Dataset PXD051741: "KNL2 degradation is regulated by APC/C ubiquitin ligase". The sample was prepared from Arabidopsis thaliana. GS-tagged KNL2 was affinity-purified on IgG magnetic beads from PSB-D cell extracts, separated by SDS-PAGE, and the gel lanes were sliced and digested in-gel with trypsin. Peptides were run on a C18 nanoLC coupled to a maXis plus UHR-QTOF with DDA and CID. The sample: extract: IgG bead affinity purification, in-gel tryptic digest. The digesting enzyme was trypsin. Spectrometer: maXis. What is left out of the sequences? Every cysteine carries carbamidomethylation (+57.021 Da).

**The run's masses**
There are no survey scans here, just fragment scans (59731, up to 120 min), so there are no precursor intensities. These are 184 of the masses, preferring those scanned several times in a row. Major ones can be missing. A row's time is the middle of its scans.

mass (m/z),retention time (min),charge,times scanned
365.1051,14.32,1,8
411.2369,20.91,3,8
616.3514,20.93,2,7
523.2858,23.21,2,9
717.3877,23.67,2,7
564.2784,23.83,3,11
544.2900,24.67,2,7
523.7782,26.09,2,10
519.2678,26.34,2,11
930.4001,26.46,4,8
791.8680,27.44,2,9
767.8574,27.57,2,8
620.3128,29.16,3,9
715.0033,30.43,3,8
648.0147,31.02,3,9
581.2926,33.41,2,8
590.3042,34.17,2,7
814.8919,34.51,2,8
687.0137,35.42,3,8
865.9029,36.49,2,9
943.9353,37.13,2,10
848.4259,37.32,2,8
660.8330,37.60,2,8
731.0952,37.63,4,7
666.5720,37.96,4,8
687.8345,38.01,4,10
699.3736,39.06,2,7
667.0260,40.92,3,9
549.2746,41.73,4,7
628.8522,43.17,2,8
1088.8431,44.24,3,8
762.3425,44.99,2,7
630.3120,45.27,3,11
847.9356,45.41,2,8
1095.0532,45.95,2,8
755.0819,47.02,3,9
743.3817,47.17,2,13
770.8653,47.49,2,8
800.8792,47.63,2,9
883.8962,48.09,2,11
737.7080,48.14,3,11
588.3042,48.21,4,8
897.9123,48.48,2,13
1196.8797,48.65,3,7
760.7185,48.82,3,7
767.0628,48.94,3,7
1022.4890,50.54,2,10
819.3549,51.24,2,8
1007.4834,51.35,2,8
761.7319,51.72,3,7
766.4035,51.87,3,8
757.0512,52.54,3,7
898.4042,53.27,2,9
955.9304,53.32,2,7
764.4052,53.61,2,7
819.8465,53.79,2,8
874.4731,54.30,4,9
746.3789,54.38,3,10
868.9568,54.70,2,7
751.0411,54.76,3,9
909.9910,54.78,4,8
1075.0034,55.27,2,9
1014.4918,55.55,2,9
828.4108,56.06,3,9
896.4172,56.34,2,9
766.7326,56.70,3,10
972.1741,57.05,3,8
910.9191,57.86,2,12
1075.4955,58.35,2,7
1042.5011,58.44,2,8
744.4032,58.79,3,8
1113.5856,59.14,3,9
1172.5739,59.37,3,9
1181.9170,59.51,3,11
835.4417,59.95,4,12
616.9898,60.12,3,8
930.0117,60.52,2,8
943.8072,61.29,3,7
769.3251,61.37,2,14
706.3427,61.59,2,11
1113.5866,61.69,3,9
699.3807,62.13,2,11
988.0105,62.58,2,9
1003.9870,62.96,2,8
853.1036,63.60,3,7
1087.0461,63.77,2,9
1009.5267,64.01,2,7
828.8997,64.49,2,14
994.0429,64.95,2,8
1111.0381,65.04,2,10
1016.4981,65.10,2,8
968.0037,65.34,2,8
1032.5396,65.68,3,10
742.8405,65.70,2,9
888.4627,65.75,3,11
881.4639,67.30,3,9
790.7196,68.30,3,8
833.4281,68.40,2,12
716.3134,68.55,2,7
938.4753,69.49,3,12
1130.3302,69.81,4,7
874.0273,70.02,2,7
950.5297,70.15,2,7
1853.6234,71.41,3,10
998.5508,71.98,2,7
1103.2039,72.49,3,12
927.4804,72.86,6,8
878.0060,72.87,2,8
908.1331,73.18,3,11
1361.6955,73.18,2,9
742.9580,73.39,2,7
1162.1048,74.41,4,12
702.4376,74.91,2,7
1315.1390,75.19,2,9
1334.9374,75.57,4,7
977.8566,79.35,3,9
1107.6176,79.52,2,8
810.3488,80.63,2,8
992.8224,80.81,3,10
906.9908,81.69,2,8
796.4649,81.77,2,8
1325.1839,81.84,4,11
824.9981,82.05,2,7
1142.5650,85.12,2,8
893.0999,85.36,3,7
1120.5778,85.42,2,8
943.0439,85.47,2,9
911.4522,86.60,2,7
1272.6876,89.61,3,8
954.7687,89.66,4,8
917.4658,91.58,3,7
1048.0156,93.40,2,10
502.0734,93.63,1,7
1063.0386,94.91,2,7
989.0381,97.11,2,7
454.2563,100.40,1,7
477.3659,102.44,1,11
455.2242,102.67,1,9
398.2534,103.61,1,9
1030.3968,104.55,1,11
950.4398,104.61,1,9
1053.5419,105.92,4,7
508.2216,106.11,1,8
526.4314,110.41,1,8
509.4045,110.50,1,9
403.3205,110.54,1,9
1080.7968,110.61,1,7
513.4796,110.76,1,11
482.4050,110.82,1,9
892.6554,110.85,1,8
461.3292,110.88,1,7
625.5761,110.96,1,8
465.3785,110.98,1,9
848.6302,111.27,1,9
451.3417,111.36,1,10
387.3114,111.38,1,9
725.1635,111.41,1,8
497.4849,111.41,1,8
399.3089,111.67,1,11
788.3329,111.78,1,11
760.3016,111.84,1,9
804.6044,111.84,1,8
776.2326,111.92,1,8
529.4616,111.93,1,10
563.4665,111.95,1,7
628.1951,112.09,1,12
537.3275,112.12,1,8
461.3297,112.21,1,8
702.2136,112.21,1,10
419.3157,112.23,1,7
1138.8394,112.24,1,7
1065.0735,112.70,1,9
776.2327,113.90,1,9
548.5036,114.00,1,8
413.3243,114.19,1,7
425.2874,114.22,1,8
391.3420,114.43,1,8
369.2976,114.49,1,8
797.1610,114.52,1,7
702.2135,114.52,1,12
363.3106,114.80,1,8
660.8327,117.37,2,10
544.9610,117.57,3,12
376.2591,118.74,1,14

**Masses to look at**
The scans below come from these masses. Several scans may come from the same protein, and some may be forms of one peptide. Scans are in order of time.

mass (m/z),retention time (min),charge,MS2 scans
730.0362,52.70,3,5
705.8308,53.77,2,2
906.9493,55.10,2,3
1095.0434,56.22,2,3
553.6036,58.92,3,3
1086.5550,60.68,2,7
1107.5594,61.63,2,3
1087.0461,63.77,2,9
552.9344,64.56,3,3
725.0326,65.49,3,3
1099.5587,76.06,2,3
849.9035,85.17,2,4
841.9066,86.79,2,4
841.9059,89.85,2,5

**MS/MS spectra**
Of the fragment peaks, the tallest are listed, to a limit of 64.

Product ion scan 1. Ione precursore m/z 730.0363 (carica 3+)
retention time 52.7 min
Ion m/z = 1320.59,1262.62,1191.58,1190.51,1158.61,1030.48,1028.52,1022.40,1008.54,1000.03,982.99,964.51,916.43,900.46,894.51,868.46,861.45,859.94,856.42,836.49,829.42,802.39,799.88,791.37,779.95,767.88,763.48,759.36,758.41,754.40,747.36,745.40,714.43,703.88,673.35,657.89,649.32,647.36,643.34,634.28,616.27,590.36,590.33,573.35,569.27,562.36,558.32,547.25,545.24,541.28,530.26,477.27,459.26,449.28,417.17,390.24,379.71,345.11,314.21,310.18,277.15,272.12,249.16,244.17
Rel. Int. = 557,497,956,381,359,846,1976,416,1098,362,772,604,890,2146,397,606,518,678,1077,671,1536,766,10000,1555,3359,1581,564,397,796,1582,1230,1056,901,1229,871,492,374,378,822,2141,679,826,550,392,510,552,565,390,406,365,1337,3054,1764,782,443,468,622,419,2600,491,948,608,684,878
Fragment annotation:
mz,ion
244.17,y2 +PK
459.26,y4 +TN
558.32,y5 +V
673.35,y6 +D
802.39,y7 +E
916.43,y8 +N
1030.48,y9 +N
649.32,y12(2+) +GPL
799.88,y15(2+) +PGM(+15.99)
856.42,y16(2+) +I
314.21,b3 +SIL
477.27,b4 +Y
590.36,b5 +I
767.88,y15-CH4SO(2+)
791.37,y15-NH3(2+)
449.28,a4
562.36,a5
390.24,internal ILY
569.27,internal PGM(+15.99)GPL
Putative peptide: SILYIPGM(+15.99)GPLNNEDVTNPK
Confidence in the match: secure
Source protein: Heat shock protein 90-5, chloroplastic (HSP90-5, Q9SIF2)

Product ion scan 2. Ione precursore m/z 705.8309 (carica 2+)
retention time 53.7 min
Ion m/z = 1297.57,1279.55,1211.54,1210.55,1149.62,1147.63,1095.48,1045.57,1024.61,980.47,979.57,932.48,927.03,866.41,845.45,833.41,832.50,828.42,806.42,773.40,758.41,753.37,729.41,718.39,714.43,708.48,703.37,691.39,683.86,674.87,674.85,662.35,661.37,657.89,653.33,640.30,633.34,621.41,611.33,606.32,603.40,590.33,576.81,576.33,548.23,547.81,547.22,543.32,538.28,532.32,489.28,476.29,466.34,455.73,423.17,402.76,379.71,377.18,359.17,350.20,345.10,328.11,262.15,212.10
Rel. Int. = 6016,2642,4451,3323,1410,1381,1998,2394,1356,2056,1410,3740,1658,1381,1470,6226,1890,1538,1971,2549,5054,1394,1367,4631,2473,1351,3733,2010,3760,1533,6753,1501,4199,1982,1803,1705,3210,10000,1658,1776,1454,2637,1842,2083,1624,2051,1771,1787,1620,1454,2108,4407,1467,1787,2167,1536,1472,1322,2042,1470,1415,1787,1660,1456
Fragment annotation:
mz,ion
532.32,y4
661.37,y5 +E
718.39,y6 +G
833.41,y7 +D
980.47,y8 +F
1210.55,y10 +DD
1297.57,y11 +S
1279.55,y11-H2O
Putative peptide: ISDDFDGELFPR
Confidence in the match: secure
Source protein: Heat shock protein 90-5, chloroplastic (HSP90-5, Q9SIF2) (or a close relative)

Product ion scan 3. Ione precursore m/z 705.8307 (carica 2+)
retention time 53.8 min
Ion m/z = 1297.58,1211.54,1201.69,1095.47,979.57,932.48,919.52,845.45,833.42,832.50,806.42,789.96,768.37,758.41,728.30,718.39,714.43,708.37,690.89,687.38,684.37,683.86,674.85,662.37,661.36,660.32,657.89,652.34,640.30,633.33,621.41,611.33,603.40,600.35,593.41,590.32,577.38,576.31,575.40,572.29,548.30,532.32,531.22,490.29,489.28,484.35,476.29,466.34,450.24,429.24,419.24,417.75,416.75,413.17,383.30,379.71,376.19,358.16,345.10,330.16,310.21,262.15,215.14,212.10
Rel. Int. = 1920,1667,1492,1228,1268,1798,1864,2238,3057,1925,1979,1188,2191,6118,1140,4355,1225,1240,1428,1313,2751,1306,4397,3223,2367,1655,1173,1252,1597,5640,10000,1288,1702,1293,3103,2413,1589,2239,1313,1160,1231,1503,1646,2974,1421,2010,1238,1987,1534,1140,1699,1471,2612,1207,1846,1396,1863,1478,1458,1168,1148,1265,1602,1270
The same precursor as scan 2 and at about the same time. Shared peaks include that scan's y4, y5, y6, y7 and y11.
Fragment annotation:
mz,ion
419.24,y3 +FPR
532.32,y4 +L
661.36,y5 +E
718.39,y6 +G
833.42,y7 +D
1297.58,y11
413.17,b4-H2O
Putative peptide: ISDDFDGELFPR
Confidence in the match: probable
Source protein: Heat shock protein 90-5, chloroplastic (HSP90-5, Q9SIF2) (or a close relative)

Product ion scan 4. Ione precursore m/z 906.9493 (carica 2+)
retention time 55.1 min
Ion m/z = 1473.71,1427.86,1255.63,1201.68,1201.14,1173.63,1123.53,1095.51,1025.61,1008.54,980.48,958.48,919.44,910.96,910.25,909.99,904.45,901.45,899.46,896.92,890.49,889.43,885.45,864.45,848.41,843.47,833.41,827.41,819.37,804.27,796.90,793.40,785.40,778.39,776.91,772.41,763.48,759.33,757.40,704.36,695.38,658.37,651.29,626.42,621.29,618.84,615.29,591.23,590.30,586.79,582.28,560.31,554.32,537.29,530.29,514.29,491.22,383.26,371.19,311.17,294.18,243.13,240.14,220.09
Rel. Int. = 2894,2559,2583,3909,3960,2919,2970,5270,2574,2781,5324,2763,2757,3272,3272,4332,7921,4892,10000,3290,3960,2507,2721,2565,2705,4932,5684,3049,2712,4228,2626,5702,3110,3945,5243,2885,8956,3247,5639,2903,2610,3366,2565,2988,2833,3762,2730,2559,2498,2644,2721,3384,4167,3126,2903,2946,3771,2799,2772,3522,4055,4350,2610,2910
Fragment annotation:
mz,ion
833.41,b7
980.48,b8 +F
1095.51,b9 +D
Putative peptide: RVFISDDFDGELFPR
Confidence in the match: uncertain
Source protein: Heat shock protein 90-5, chloroplastic (HSP90-5, Q9SIF2) (or a close relative), if the peptide is right

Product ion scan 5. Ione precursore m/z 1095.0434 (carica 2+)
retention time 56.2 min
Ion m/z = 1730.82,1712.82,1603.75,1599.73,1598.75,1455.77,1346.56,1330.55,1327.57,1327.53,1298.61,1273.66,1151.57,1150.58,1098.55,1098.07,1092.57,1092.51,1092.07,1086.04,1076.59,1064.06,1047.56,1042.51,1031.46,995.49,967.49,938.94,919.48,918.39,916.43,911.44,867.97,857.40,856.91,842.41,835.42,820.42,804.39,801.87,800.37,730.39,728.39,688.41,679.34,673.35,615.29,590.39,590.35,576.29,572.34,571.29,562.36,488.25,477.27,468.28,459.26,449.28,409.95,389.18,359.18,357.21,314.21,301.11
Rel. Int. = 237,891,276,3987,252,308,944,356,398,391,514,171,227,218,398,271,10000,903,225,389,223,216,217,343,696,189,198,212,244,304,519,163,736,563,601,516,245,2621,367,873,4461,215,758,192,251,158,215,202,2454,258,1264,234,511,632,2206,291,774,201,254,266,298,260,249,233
Relative to scan 1, this peptide measures about 0.99 Da heavier. Shared peaks include scan 1's b3, b4, b5, y4, y6 and y8. Shifted by that mass, divided by the ion's charge: that scan's y9 to 1031.46, y15(2+) to 800.37, y16(2+) to 856.91.
Fragment annotation:
mz,ion
459.26,y4
673.35,y6 +DV
916.43,y8 +NE
1031.46,y9 +N(+0.98)
1298.61,y12 +GPL
1599.73,y15 +PGM(+15.99)
800.37,y15(2+)
1712.82,y16 +I
856.91,y16(2+)
314.21,b3 +SIL
477.27,b4 +Y
590.35,b5 +I
1273.66,b12
1730.82,b16
1042.51,y19-H2O(2+)
572.34,b5-H2O
449.28,a4
562.36,a5
1086.04,precursor-H2O(2+)
Putative peptide: SILYIPGM(+15.99)GPLN(+0.98)NEDVTNPK
Confidence in the match: probable
Source protein: Heat shock protein 90-5, chloroplastic (HSP90-5, Q9SIF2)

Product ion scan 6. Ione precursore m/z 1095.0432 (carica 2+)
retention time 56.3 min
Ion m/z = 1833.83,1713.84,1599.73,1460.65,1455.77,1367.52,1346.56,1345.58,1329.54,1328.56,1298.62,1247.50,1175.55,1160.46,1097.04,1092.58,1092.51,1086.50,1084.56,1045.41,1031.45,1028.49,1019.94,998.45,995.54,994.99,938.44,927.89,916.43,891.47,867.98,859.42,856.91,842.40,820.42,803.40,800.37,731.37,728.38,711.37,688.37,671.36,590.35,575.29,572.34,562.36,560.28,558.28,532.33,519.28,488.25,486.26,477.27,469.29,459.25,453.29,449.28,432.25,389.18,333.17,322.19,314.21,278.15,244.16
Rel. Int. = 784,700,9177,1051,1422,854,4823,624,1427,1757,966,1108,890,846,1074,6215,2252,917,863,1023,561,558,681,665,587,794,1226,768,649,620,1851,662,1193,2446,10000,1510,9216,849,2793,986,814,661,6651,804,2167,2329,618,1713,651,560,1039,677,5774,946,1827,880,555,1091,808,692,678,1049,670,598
The same precursor as scan 5 and at about the same time. Shared peaks include scan 5's b5, y4, y8, y9, y12, y15, y15(2+) and y16(2+).
Fragment annotation:
mz,ion
244.16,y2 +PK
459.25,y4 +TN
916.43,y8
1031.45,y9 +N(+0.98)
1298.62,y12 +GPL
1599.73,y15 +PGM(+15.99)
800.37,y15(2+)
856.91,y16(2+) +I
938.44,y17(2+) +Y
994.99,y18(2+) +L
314.21,b3 +SIL
477.27,b4 +Y
590.35,b5 +I
891.47,b8 +PGM(+15.99)
572.34,b5-H2O
449.28,a4
562.36,a5
Putative peptide: SILYIPGM(+15.99)GPLN(+0.98)NEDVTNPK
Confidence in the match: favoured
Alternative assignments: SILYIPGM(+15.99)GPLNN(+0.98)EDVTNPK, outside chance
Source protein: Heat shock protein 90-5, chloroplastic (HSP90-5, Q9SIF2)

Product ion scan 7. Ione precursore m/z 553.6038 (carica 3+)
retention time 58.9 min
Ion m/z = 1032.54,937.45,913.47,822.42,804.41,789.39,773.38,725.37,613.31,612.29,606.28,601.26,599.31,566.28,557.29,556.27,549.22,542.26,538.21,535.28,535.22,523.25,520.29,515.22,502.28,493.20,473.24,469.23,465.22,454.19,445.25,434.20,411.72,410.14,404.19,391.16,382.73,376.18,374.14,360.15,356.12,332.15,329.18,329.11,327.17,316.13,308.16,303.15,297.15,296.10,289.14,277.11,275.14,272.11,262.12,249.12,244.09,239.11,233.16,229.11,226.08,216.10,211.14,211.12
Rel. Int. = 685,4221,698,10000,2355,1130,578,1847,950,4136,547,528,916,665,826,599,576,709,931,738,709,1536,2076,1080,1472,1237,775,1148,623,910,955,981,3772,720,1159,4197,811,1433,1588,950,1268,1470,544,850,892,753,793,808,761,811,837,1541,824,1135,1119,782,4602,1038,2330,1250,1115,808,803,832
Fragment annotation:
mz,ion
303.15,y2 +HF
404.19,y3 +T
612.29,y5 +AH
725.37,y6 +L
822.42,y7 +P
411.72,y7(2+)
937.45,y8 +D
469.23,y8(2+)
599.31,y10(2+) +FL
523.25,y4-H2O
804.41,y7-H2O
316.13,b3-NH3
391.16,internal FNE
520.29,internal PLAHT
Putative peptide: AFNEFLDPLAHTHF
Confidence in the match: secure
Source protein: Heat shock protein 90-5, chloroplastic (HSP90-5, Q9SIF2)

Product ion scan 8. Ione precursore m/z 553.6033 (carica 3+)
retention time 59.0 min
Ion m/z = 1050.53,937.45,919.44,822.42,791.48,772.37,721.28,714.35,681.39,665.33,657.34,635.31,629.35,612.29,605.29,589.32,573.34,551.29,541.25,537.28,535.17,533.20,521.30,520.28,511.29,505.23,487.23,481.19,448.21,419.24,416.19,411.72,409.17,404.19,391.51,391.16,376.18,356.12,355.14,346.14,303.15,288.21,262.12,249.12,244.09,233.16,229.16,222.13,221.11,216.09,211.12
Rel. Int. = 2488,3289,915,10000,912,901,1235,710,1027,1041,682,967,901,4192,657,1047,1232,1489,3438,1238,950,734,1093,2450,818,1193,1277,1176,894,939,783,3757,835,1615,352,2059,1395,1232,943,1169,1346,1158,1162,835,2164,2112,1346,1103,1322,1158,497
Same precursor as scan 7 and at about the same time. The peaks in common include scan 7's y3, y5, y7, y7(2+) and y8.
Fragment annotation:
mz,ion
404.19,y3 +THF
541.25,y4 +H
612.29,y5 +A
822.42,y7 +PL
411.72,y7(2+)
937.45,y8 +D
1050.53,y9 +L
919.44,y8-H2O
376.18,internal FLD
391.16,internal FNE
419.24,internal PLAH
505.23,internal EFLD
520.28,internal PLAHT
657.34,internal PLAHTH
Putative peptide: AFNEFLDPLAHTHF
Confidence in the match: secure
Source protein: Heat shock protein 90-5, chloroplastic (HSP90-5, Q9SIF2)

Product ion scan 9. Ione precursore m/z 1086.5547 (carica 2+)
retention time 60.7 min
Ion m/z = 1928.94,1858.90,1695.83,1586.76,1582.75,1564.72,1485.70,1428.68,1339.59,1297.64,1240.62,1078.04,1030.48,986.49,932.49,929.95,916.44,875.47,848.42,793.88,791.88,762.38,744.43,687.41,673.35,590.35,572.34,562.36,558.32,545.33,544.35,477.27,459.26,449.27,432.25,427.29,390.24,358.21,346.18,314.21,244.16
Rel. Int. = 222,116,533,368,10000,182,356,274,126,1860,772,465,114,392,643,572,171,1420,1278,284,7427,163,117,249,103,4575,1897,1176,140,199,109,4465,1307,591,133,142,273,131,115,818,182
Against scan 1, the neutral mass is about 15.99 Da lighter. The peaks in common include scan 1's b4, b5, y2, y4, y5, y6, y8 and y9. Moved by the same mass, divided by the ion's charge: that scan's y15(2+) to 791.88, y16(2+) to 848.42.
Fragment annotation:
mz,ion
244.16,y2 +PK
358.21,y3 +N
459.26,y4 +T
558.32,y5 +V
673.35,y6 +D
916.44,y8 +NE
1030.48,y9 +N
1240.62,y11 +PL
1297.64,y12 +G
1428.68,y13 +M
1485.70,y14 +G
1582.75,y15 +P
791.88,y15(2+)
1695.83,y16 +I
848.42,y16(2+)
1858.90,y17 +Y
929.95,y17(2+)
986.49,y18(2+) +L
314.21,b3 +SIL
477.27,b4 +Y
590.35,b5 +I
687.41,b6 +P
744.43,b7 +G
875.47,b8 +M
932.49,b9 +G
1928.94,b18
572.34,b5-H2O
449.27,a4
562.36,a5
1078.04,precursor-NH3(2+)
390.24,internal ILY
Putative peptide: SILYIPGMGPLNNEDVTNPK
Confidence in the match: secure
Source protein: Heat shock protein 90-5, chloroplastic (HSP90-5, Q9SIF2)

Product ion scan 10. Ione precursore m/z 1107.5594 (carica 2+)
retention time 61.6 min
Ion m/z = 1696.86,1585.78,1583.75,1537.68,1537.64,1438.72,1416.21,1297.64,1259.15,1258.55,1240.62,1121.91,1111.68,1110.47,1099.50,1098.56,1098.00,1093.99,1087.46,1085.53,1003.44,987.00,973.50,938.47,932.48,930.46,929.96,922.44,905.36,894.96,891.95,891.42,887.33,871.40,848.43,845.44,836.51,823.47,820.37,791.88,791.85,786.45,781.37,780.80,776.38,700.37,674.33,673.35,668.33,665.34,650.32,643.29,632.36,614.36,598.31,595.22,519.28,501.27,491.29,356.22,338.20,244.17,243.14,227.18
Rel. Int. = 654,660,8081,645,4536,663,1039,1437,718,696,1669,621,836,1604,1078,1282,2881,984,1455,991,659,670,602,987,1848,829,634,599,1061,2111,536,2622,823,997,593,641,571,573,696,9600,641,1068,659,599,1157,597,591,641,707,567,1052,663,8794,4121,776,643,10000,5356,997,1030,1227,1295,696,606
Fragment annotation:
mz,ion
244.17,y2 +PK
673.35,y6
1240.62,y11
1297.64,y12 +G
791.88,y15(2+) +PGM
848.43,y16(2+) +I
929.96,y17(2+) +Y
243.14,b2 +(+42.01)-SI
356.22,b3 +L
519.28,b4 +Y
632.36,b5 +I
786.45,b7 +PG
338.20,b3-H2O
501.27,b4-H2O
614.36,b5-H2O
491.29,a4
1098.56,precursor-H2O(2+)
227.18,internal IL
Putative peptide: (+42.01)-SILYIPGMGPLNNEDVTNPK
Confidence in the match: outside chance
Source protein: Heat shock protein 90-5, chloroplastic (HSP90-5, Q9SIF2), if the peptide is right

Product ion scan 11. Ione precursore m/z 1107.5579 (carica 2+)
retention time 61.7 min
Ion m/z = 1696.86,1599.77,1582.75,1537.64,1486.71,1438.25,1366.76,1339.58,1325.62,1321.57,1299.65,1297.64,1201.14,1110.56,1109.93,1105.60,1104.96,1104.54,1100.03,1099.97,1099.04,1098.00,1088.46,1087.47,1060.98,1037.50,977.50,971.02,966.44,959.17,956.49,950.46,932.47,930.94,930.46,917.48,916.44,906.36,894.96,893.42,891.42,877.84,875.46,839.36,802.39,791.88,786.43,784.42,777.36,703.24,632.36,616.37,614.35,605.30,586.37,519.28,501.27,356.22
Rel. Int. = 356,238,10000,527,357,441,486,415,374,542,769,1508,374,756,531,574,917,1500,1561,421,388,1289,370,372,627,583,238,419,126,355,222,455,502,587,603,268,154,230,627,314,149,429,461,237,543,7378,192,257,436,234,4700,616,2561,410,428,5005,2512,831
Fragment annotation:
mz,ion
802.39,y7
916.44,y8 +N
1297.64,y12
1582.75,y15 +PGM
791.88,y15(2+)
356.22,b3 +(+42.01)-SIL
519.28,b4 +Y
632.36,b5 +I
786.43,b7 +PG
917.48,b8 +M
977.50,y18-H2O(2+)
501.27,b4-H2O
614.35,b5-H2O
956.49,b9-H2O
1099.04,precursor-NH3(2+)
Putative peptide: (+42.01)-SILYIPGMGPLNNEDVTNPK
Confidence in the match: uncertain
Source protein: Heat shock protein 90-5, chloroplastic (HSP90-5, Q9SIF2), if the peptide is right

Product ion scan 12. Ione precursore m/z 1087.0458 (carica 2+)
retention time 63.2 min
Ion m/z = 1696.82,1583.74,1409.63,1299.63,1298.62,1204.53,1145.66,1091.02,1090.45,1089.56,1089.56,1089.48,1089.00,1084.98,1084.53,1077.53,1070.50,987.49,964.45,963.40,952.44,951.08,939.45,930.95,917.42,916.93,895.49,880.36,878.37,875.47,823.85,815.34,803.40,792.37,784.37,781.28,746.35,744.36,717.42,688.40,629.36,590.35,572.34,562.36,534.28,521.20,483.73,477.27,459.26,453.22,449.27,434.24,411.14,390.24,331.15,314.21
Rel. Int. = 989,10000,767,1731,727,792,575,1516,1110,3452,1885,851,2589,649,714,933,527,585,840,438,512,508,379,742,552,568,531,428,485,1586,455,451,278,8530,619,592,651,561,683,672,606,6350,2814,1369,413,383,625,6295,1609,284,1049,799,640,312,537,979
Against scan 9, this peptide measures about 0.98 Da heavier. Recurring here: that scan's b3, b4, b5, b8 and y4. Shifted by that mass, divided by the ion's charge: that scan's y8 to 917.42, y12 to 1298.62, y15 to 1583.74, y15(2+) to 792.37, y16 to 1696.82.
Fragment annotation:
mz,ion
459.26,y4
917.42,y8
1298.62,y12
1583.74,y15 +PGM
792.37,y15(2+)
1696.82,y16 +I
314.21,b3 +SIL
477.27,b4 +Y
590.35,b5 +I
875.47,b8 +PGM
572.34,b5-H2O
449.27,a4
390.24,internal ILY
Putative peptide: SILYIPGMGPLNN(+0.98)EDVTNPK
Confidence in the match: favoured
Alternative assignments: SILYIPGMGPLNNEDVTN(+0.98)PK, outside chance
Source protein: Heat shock protein 90-5, chloroplastic (HSP90-5, Q9SIF2), if the peptide is right

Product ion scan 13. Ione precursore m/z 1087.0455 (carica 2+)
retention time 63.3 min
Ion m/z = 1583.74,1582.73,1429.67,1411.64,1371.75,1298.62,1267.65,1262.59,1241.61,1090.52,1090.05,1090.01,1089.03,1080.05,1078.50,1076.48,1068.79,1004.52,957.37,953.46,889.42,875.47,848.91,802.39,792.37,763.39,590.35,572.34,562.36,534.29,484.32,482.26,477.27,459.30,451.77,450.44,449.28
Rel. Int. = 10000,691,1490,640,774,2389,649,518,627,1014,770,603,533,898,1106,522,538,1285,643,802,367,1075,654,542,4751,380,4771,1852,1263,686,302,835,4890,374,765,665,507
Against scan 9, the neutral mass is about 0.98 Da heavier. Shared peaks include that scan's b4, b5 and b8. Moved by the same mass, divided by the ion's charge: that scan's y11 to 1241.61, y12 to 1298.62, y13 to 1429.67, y15 to 1583.74, y15(2+) to 792.37.
Fragment annotation:
mz,ion
802.39,y7
1241.61,y11
1298.62,y12 +G
1429.67,y13 +M
1583.74,y15 +PG
792.37,y15(2+)
848.91,y16(2+) +I
477.27,b4
590.35,b5 +I
875.47,b8 +PGM
1411.64,y13-H2O
572.34,b5-H2O
449.28,a4
562.36,a5
Putative peptide: SILYIPGMGPLNN(+0.98)EDVTNPK
Confidence in the match: uncertain
Alternative assignments: SILYIPGMGPLN(+0.98)NEDVTNPK, outside chance
Source protein: Heat shock protein 90-5, chloroplastic (HSP90-5, Q9SIF2), if the peptide is right

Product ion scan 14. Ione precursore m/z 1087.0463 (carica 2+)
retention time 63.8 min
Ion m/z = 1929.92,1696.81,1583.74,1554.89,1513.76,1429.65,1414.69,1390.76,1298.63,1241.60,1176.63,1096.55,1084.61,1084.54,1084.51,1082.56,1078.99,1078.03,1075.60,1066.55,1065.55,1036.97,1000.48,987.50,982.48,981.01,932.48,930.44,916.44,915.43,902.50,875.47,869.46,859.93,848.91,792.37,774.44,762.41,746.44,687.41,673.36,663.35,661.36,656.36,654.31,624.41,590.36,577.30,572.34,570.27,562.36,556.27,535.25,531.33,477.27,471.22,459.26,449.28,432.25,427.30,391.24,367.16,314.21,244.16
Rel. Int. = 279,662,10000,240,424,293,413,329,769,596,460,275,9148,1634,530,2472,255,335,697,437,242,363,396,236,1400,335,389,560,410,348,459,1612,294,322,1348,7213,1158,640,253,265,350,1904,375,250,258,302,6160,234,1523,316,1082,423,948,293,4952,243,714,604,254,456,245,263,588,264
Compared with scan 9, this peptide measures about 0.98 Da heavier. Shared peaks include that scan's b5, b6, b8, b9, y2, y4, y6 and y8. Moved by the same mass: scan 9's b18 to 1929.92, y11 to 1241.60, y12 to 1298.63, y13 to 1429.65, y15 to 1583.74.
Fragment annotation:
mz,ion
244.16,y2 +PK
459.26,y4 +TN
673.36,y6 +DV
916.44,y8 +NE
1241.60,y11 +PLN(+0.98)
1298.63,y12 +G
1429.65,y13 +M
1583.74,y15 +PG
792.37,y15(2+)
1696.81,y16 +I
848.91,y16(2+)
930.44,y17(2+) +Y
314.21,b3 +SIL
477.27,b4 +Y
590.36,b5 +I
687.41,b6 +P
875.47,b8 +GM
932.48,b9 +G
1929.92,b18
572.34,b5-H2O
449.28,a4
562.36,a5
1078.03,precursor-H2O(2+)
Putative peptide: SILYIPGMGPLN(+0.98)NEDVTNPK
Confidence in the match: probable
Source protein: Heat shock protein 90-5, chloroplastic (HSP90-5, Q9SIF2)

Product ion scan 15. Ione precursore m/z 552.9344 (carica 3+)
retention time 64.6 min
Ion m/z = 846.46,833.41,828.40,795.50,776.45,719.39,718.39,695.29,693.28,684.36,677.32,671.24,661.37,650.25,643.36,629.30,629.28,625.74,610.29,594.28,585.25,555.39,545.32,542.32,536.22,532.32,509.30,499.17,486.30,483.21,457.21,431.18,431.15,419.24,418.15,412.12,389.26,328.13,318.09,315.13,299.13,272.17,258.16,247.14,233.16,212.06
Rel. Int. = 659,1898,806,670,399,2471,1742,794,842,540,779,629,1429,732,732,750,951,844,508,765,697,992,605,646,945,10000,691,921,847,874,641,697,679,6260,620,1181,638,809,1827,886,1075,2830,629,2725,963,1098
Relative to scan 2, the neutral mass is about 246.13 Da heavier. The peaks in common include that scan's y4, y5, y6 and y7.
Fragment annotation:
mz,ion
272.17,y2 +PR
419.24,y3 +F
532.32,y4 +L
661.37,y5 +E
718.39,y6 +G
833.41,y7 +D
247.14,b2 +VF
677.32,b6
643.36,y5-H2O
318.09,internal SDD
Putative peptide: VFISDDFDGELFPR
Confidence in the match: secure
Source protein: Heat shock protein 90-5, chloroplastic (HSP90-5, Q9SIF2) (or a close relative)

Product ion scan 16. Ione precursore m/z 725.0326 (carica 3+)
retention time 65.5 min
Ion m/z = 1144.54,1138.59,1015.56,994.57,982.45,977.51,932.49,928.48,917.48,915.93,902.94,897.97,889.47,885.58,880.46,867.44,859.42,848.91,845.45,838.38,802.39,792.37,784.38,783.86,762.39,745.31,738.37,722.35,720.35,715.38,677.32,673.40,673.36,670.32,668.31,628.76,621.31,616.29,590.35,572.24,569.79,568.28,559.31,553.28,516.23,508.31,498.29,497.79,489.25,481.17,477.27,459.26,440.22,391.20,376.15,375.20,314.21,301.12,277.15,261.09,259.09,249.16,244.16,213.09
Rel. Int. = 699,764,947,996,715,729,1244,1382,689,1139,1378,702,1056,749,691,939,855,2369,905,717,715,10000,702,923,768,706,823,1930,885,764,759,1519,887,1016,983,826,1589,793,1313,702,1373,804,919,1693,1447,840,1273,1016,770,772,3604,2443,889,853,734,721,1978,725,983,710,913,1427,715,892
Fragment annotation:
mz,ion
244.16,y2 +PK
459.26,y4 +TN
673.36,y6 +DV
802.39,y7 +E
516.23,y9(2+) +NN(+0.98)
1144.54,y10 +L
621.31,y11(2+) +P
792.37,y15(2+)
848.91,y16(2+) +I
314.21,b3 +SIL
477.27,b4 +Y
590.35,b5 +I
932.49,b9
784.38,y7-H2O
783.86,y15-NH3(2+)
553.28,internal PGMGPL
Putative peptide: SILYIPGMGPLNN(+0.98)EDVTNPK
Confidence in the match: uncertain
Alternative assignments: SILYIPGMGPLN(+0.98)NEDVTNPK, uncertain
Source protein: Heat shock protein 90-5, chloroplastic (HSP90-5, Q9SIF2)

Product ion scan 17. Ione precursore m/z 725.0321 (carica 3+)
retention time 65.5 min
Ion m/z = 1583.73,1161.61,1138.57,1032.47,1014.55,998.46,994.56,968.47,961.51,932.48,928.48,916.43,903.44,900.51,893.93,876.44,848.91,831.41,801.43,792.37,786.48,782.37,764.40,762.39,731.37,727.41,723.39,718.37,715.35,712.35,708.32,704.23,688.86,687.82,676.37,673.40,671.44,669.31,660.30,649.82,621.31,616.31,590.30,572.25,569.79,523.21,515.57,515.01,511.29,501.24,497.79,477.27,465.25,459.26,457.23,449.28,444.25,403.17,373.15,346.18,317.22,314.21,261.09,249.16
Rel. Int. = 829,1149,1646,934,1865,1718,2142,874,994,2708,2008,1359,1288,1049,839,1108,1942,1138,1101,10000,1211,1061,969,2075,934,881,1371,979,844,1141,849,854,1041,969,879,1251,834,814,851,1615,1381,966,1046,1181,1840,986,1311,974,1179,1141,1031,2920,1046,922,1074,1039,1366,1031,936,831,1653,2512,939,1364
The same neutral mass as scan 14, at another charge, but 2 min later. Recurring here: that scan's b3, b4, b9, y4, y8, y15, y15(2+) and y16(2+).
Fragment annotation:
mz,ion
459.26,y4
916.43,y8
621.31,y11(2+) +PLN(+0.98)
649.82,y12(2+) +G
1583.73,y15 +PGM
792.37,y15(2+)
848.91,y16(2+) +I
314.21,b3 +SIL
477.27,b4 +Y
932.48,b9
449.28,a4
Putative peptide: SILYIPGMGPLN(+0.98)NEDVTNPK
Confidence in the match: probable
Source protein: Heat shock protein 90-5, chloroplastic (HSP90-5, Q9SIF2)

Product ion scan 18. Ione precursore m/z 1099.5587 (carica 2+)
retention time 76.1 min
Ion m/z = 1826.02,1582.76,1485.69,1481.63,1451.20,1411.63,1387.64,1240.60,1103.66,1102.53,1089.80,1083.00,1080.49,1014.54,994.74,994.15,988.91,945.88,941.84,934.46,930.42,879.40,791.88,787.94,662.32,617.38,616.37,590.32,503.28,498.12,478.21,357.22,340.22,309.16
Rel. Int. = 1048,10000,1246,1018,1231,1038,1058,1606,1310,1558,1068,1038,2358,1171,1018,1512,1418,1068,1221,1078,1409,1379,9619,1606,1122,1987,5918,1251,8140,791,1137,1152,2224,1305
Fragment annotation:
mz,ion
1240.60,y11
1485.69,y14 +GMG
1582.76,y15 +P
791.88,y15(2+)
340.22,b3 +(+26.02)-SIL
503.28,b4 +Y
616.37,b5 +I
1411.63,y13-NH3
Putative peptide: (+26.02)-SILYIPGMGPLNNEDVTNPK
Confidence in the match: uncertain
Source protein: Heat shock protein 90-5, chloroplastic (HSP90-5, Q9SIF2), if the peptide is right

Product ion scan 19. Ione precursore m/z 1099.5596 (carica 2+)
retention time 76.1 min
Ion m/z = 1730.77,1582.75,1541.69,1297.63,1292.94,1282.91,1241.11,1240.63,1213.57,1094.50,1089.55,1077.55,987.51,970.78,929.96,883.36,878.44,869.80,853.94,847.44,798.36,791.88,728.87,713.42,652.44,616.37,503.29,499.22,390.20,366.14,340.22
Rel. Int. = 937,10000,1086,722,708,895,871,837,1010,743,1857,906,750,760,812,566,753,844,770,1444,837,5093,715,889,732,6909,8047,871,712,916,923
Fragment annotation:
mz,ion
1240.63,y11
1297.63,y12 +G
1582.75,y15 +PGM
791.88,y15(2+)
929.96,y17(2+) +YI
340.22,b3 +(+26.02)-SIL
503.29,b4 +Y
616.37,b5 +I
713.42,b6 +P
Putative peptide: (+26.02)-SILYIPGMGPLNNEDVTNPK
Confidence in the match: uncertain
Source protein: Heat shock protein 90-5, chloroplastic (HSP90-5, Q9SIF2), if the peptide is right

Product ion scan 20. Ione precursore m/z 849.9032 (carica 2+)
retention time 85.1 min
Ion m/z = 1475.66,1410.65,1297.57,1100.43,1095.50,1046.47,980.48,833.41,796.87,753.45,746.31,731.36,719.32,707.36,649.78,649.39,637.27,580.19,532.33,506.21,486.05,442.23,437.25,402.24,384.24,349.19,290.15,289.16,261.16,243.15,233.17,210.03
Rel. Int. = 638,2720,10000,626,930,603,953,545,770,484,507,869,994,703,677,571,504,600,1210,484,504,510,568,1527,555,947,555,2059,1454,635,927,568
Fragment annotation:
mz,ion
532.33,y4
833.41,y7 +DGE
980.48,y8 +F
1095.50,y9 +D
1297.57,y11 +SD
1410.65,y12 +I
289.16,b2 +(+42.01)-VF
402.24,b3 +I
719.32,b6 +SDD
261.16,a2
Putative peptide: (+42.01)-VFISDDFDGELFPR
Confidence in the match: uncertain
Source protein: Heat shock protein 90-5, chloroplastic (HSP90-5, Q9SIF2) (or a close relative), if the peptide is right

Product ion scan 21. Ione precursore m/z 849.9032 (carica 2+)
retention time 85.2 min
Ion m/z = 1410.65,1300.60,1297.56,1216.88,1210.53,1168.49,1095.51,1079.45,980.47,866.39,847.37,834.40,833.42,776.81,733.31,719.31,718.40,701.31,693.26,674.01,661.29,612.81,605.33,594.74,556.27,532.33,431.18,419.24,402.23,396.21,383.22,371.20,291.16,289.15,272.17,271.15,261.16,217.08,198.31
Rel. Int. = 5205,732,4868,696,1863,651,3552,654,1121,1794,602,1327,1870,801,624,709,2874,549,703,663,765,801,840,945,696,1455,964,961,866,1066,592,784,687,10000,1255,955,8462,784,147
Against scan 15, this peptide measures about 42.01 Da heavier. Recurring here: scan 15's y2, y3, y4, y6 and y7. Moved by the same mass: scan 15's b2 to 289.15.
Fragment annotation:
mz,ion
272.17,y2 +PR
419.24,y3 +F
532.33,y4 +L
718.40,y6 +GE
833.42,y7 +D
980.47,y8 +F
1095.51,y9 +D
1210.53,y10 +D
1297.56,y11 +S
1410.65,y12 +I
289.15,b2 +(+42.01)-VF
402.23,b3 +I
719.31,b6 +SDD
866.39,b7 +F
701.31,b6-H2O
261.16,a2
431.18,internal ISDD
Putative peptide: (+42.01)-VFISDDFDGELFPR
Confidence in the match: favoured
Source protein: Heat shock protein 90-5, chloroplastic (HSP90-5, Q9SIF2) (or a close relative), if the peptide is right

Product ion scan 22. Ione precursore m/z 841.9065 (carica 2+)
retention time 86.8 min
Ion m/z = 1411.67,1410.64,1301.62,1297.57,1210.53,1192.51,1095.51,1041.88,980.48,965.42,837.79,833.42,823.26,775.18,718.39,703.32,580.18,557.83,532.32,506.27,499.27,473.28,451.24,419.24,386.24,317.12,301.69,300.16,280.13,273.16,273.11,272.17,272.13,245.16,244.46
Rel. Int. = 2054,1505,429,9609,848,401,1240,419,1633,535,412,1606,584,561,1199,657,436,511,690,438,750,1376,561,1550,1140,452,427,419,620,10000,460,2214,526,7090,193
Relative to scan 15, the neutral mass is about 26.02 Da heavier. Recurring here: that scan's y2, y3, y4, y6 and y7. Shifted by that mass: scan 15's b2 to 273.16, b6 to 703.32.
Fragment annotation:
mz,ion
272.17,y2 +PR
419.24,y3 +F
532.32,y4 +L
718.39,y6 +GE
833.42,y7 +D
980.48,y8 +F
1095.51,y9 +D
1210.53,y10 +D
1297.57,y11 +S
1410.64,y12 +I
273.16,b2 +(+26.02)-VF
386.24,b3 +I
473.28,b4 +S
703.32,b6 +DD
965.42,b8 +FD
1192.51,y10-H2O
245.16,a2
300.16,internal GEL
Putative peptide: (+26.02)-VFISDDFDGELFPR
Confidence in the match: probable
Source protein: Heat shock protein 90-5, chloroplastic (HSP90-5, Q9SIF2) (or a close relative)

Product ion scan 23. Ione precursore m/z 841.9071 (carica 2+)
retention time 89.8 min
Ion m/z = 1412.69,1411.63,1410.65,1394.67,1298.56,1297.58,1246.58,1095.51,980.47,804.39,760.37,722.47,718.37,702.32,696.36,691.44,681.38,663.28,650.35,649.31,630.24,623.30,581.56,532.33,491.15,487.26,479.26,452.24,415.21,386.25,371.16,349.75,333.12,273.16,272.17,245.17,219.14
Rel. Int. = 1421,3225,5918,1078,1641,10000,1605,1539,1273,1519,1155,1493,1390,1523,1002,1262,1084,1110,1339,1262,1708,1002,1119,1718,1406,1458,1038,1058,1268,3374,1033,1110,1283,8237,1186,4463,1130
Fragment annotation:
mz,ion
272.17,y2 +PR
532.33,y4 +LF
980.47,y8
1095.51,y9 +D
1297.58,y11 +SD
1410.65,y12 +I
273.16,b2 +(+26.02)-VF
386.25,b3 +I
1411.63,b12
1246.58,b11-H2O
245.17,a2
Putative peptide: (+26.02)-VFISDDFDGELFPR
Confidence in the match: outside chance
Source protein: Heat shock protein 90-5, chloroplastic (HSP90-5, Q9SIF2) (or a close relative), if the peptide is right

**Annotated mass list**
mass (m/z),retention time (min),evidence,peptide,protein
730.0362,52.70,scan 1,SILYIPGM(+15.99)GPLNNEDVTNPK,HSP90-5
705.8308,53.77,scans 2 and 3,ISDDFDGELFPR,HSP90-5 (or a close relative)
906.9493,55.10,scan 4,RVFISDDFDGELFPR (uncertain),"HSP90-5 (or a close relative), if the peptide is right"
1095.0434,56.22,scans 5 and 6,SILYIPGM(+15.99)GPLN(+0.98)NEDVTNPK,HSP90-5
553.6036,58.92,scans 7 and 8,AFNEFLDPLAHTHF,HSP90-5
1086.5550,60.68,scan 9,SILYIPGMGPLNNEDVTNPK,HSP90-5
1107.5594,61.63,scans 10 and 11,(+42.01)-SILYIPGMGPLNNEDVTNPK (only a guess),"HSP90-5, if the peptide is right"
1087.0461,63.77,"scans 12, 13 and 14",SILYIPGMGPLN(+0.98)NEDVTNPK,HSP90-5
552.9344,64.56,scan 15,VFISDDFDGELFPR,HSP90-5 (or a close relative)
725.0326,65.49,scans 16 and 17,SILYIPGMGPLN(+0.98)NEDVTNPK,HSP90-5
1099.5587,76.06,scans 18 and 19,(+26.02)-SILYIPGMGPLNNEDVTNPK (only a guess),"HSP90-5, if the peptide is right"
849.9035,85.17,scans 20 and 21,(+42.01)-VFISDDFDGELFPR (uncertain),"HSP90-5 (or a close relative), if the peptide is right"
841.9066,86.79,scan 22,(+26.02)-VFISDDFDGELFPR,HSP90-5 (or a close relative)
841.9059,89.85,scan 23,(+26.02)-VFISDDFDGELFPR (only a guess),"HSP90-5 (or a close relative), if the peptide is right"

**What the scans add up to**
- Scans 1, 2, 3, 5, 6, 7, 8, 9, 14, 15, 16, 17 and 22: 4 peptides of Heat shock protein 90-5, chloroplastic (HSP90-5, Q9SIF2). These scans cover residues 355-368, 378-397 and 408-421 of its 780 residues. 2 of the peptides could also come from a close relative. Scans 4, 10, 11, 12, 13, 18, 19, 20, 21 and 23 may belong here too.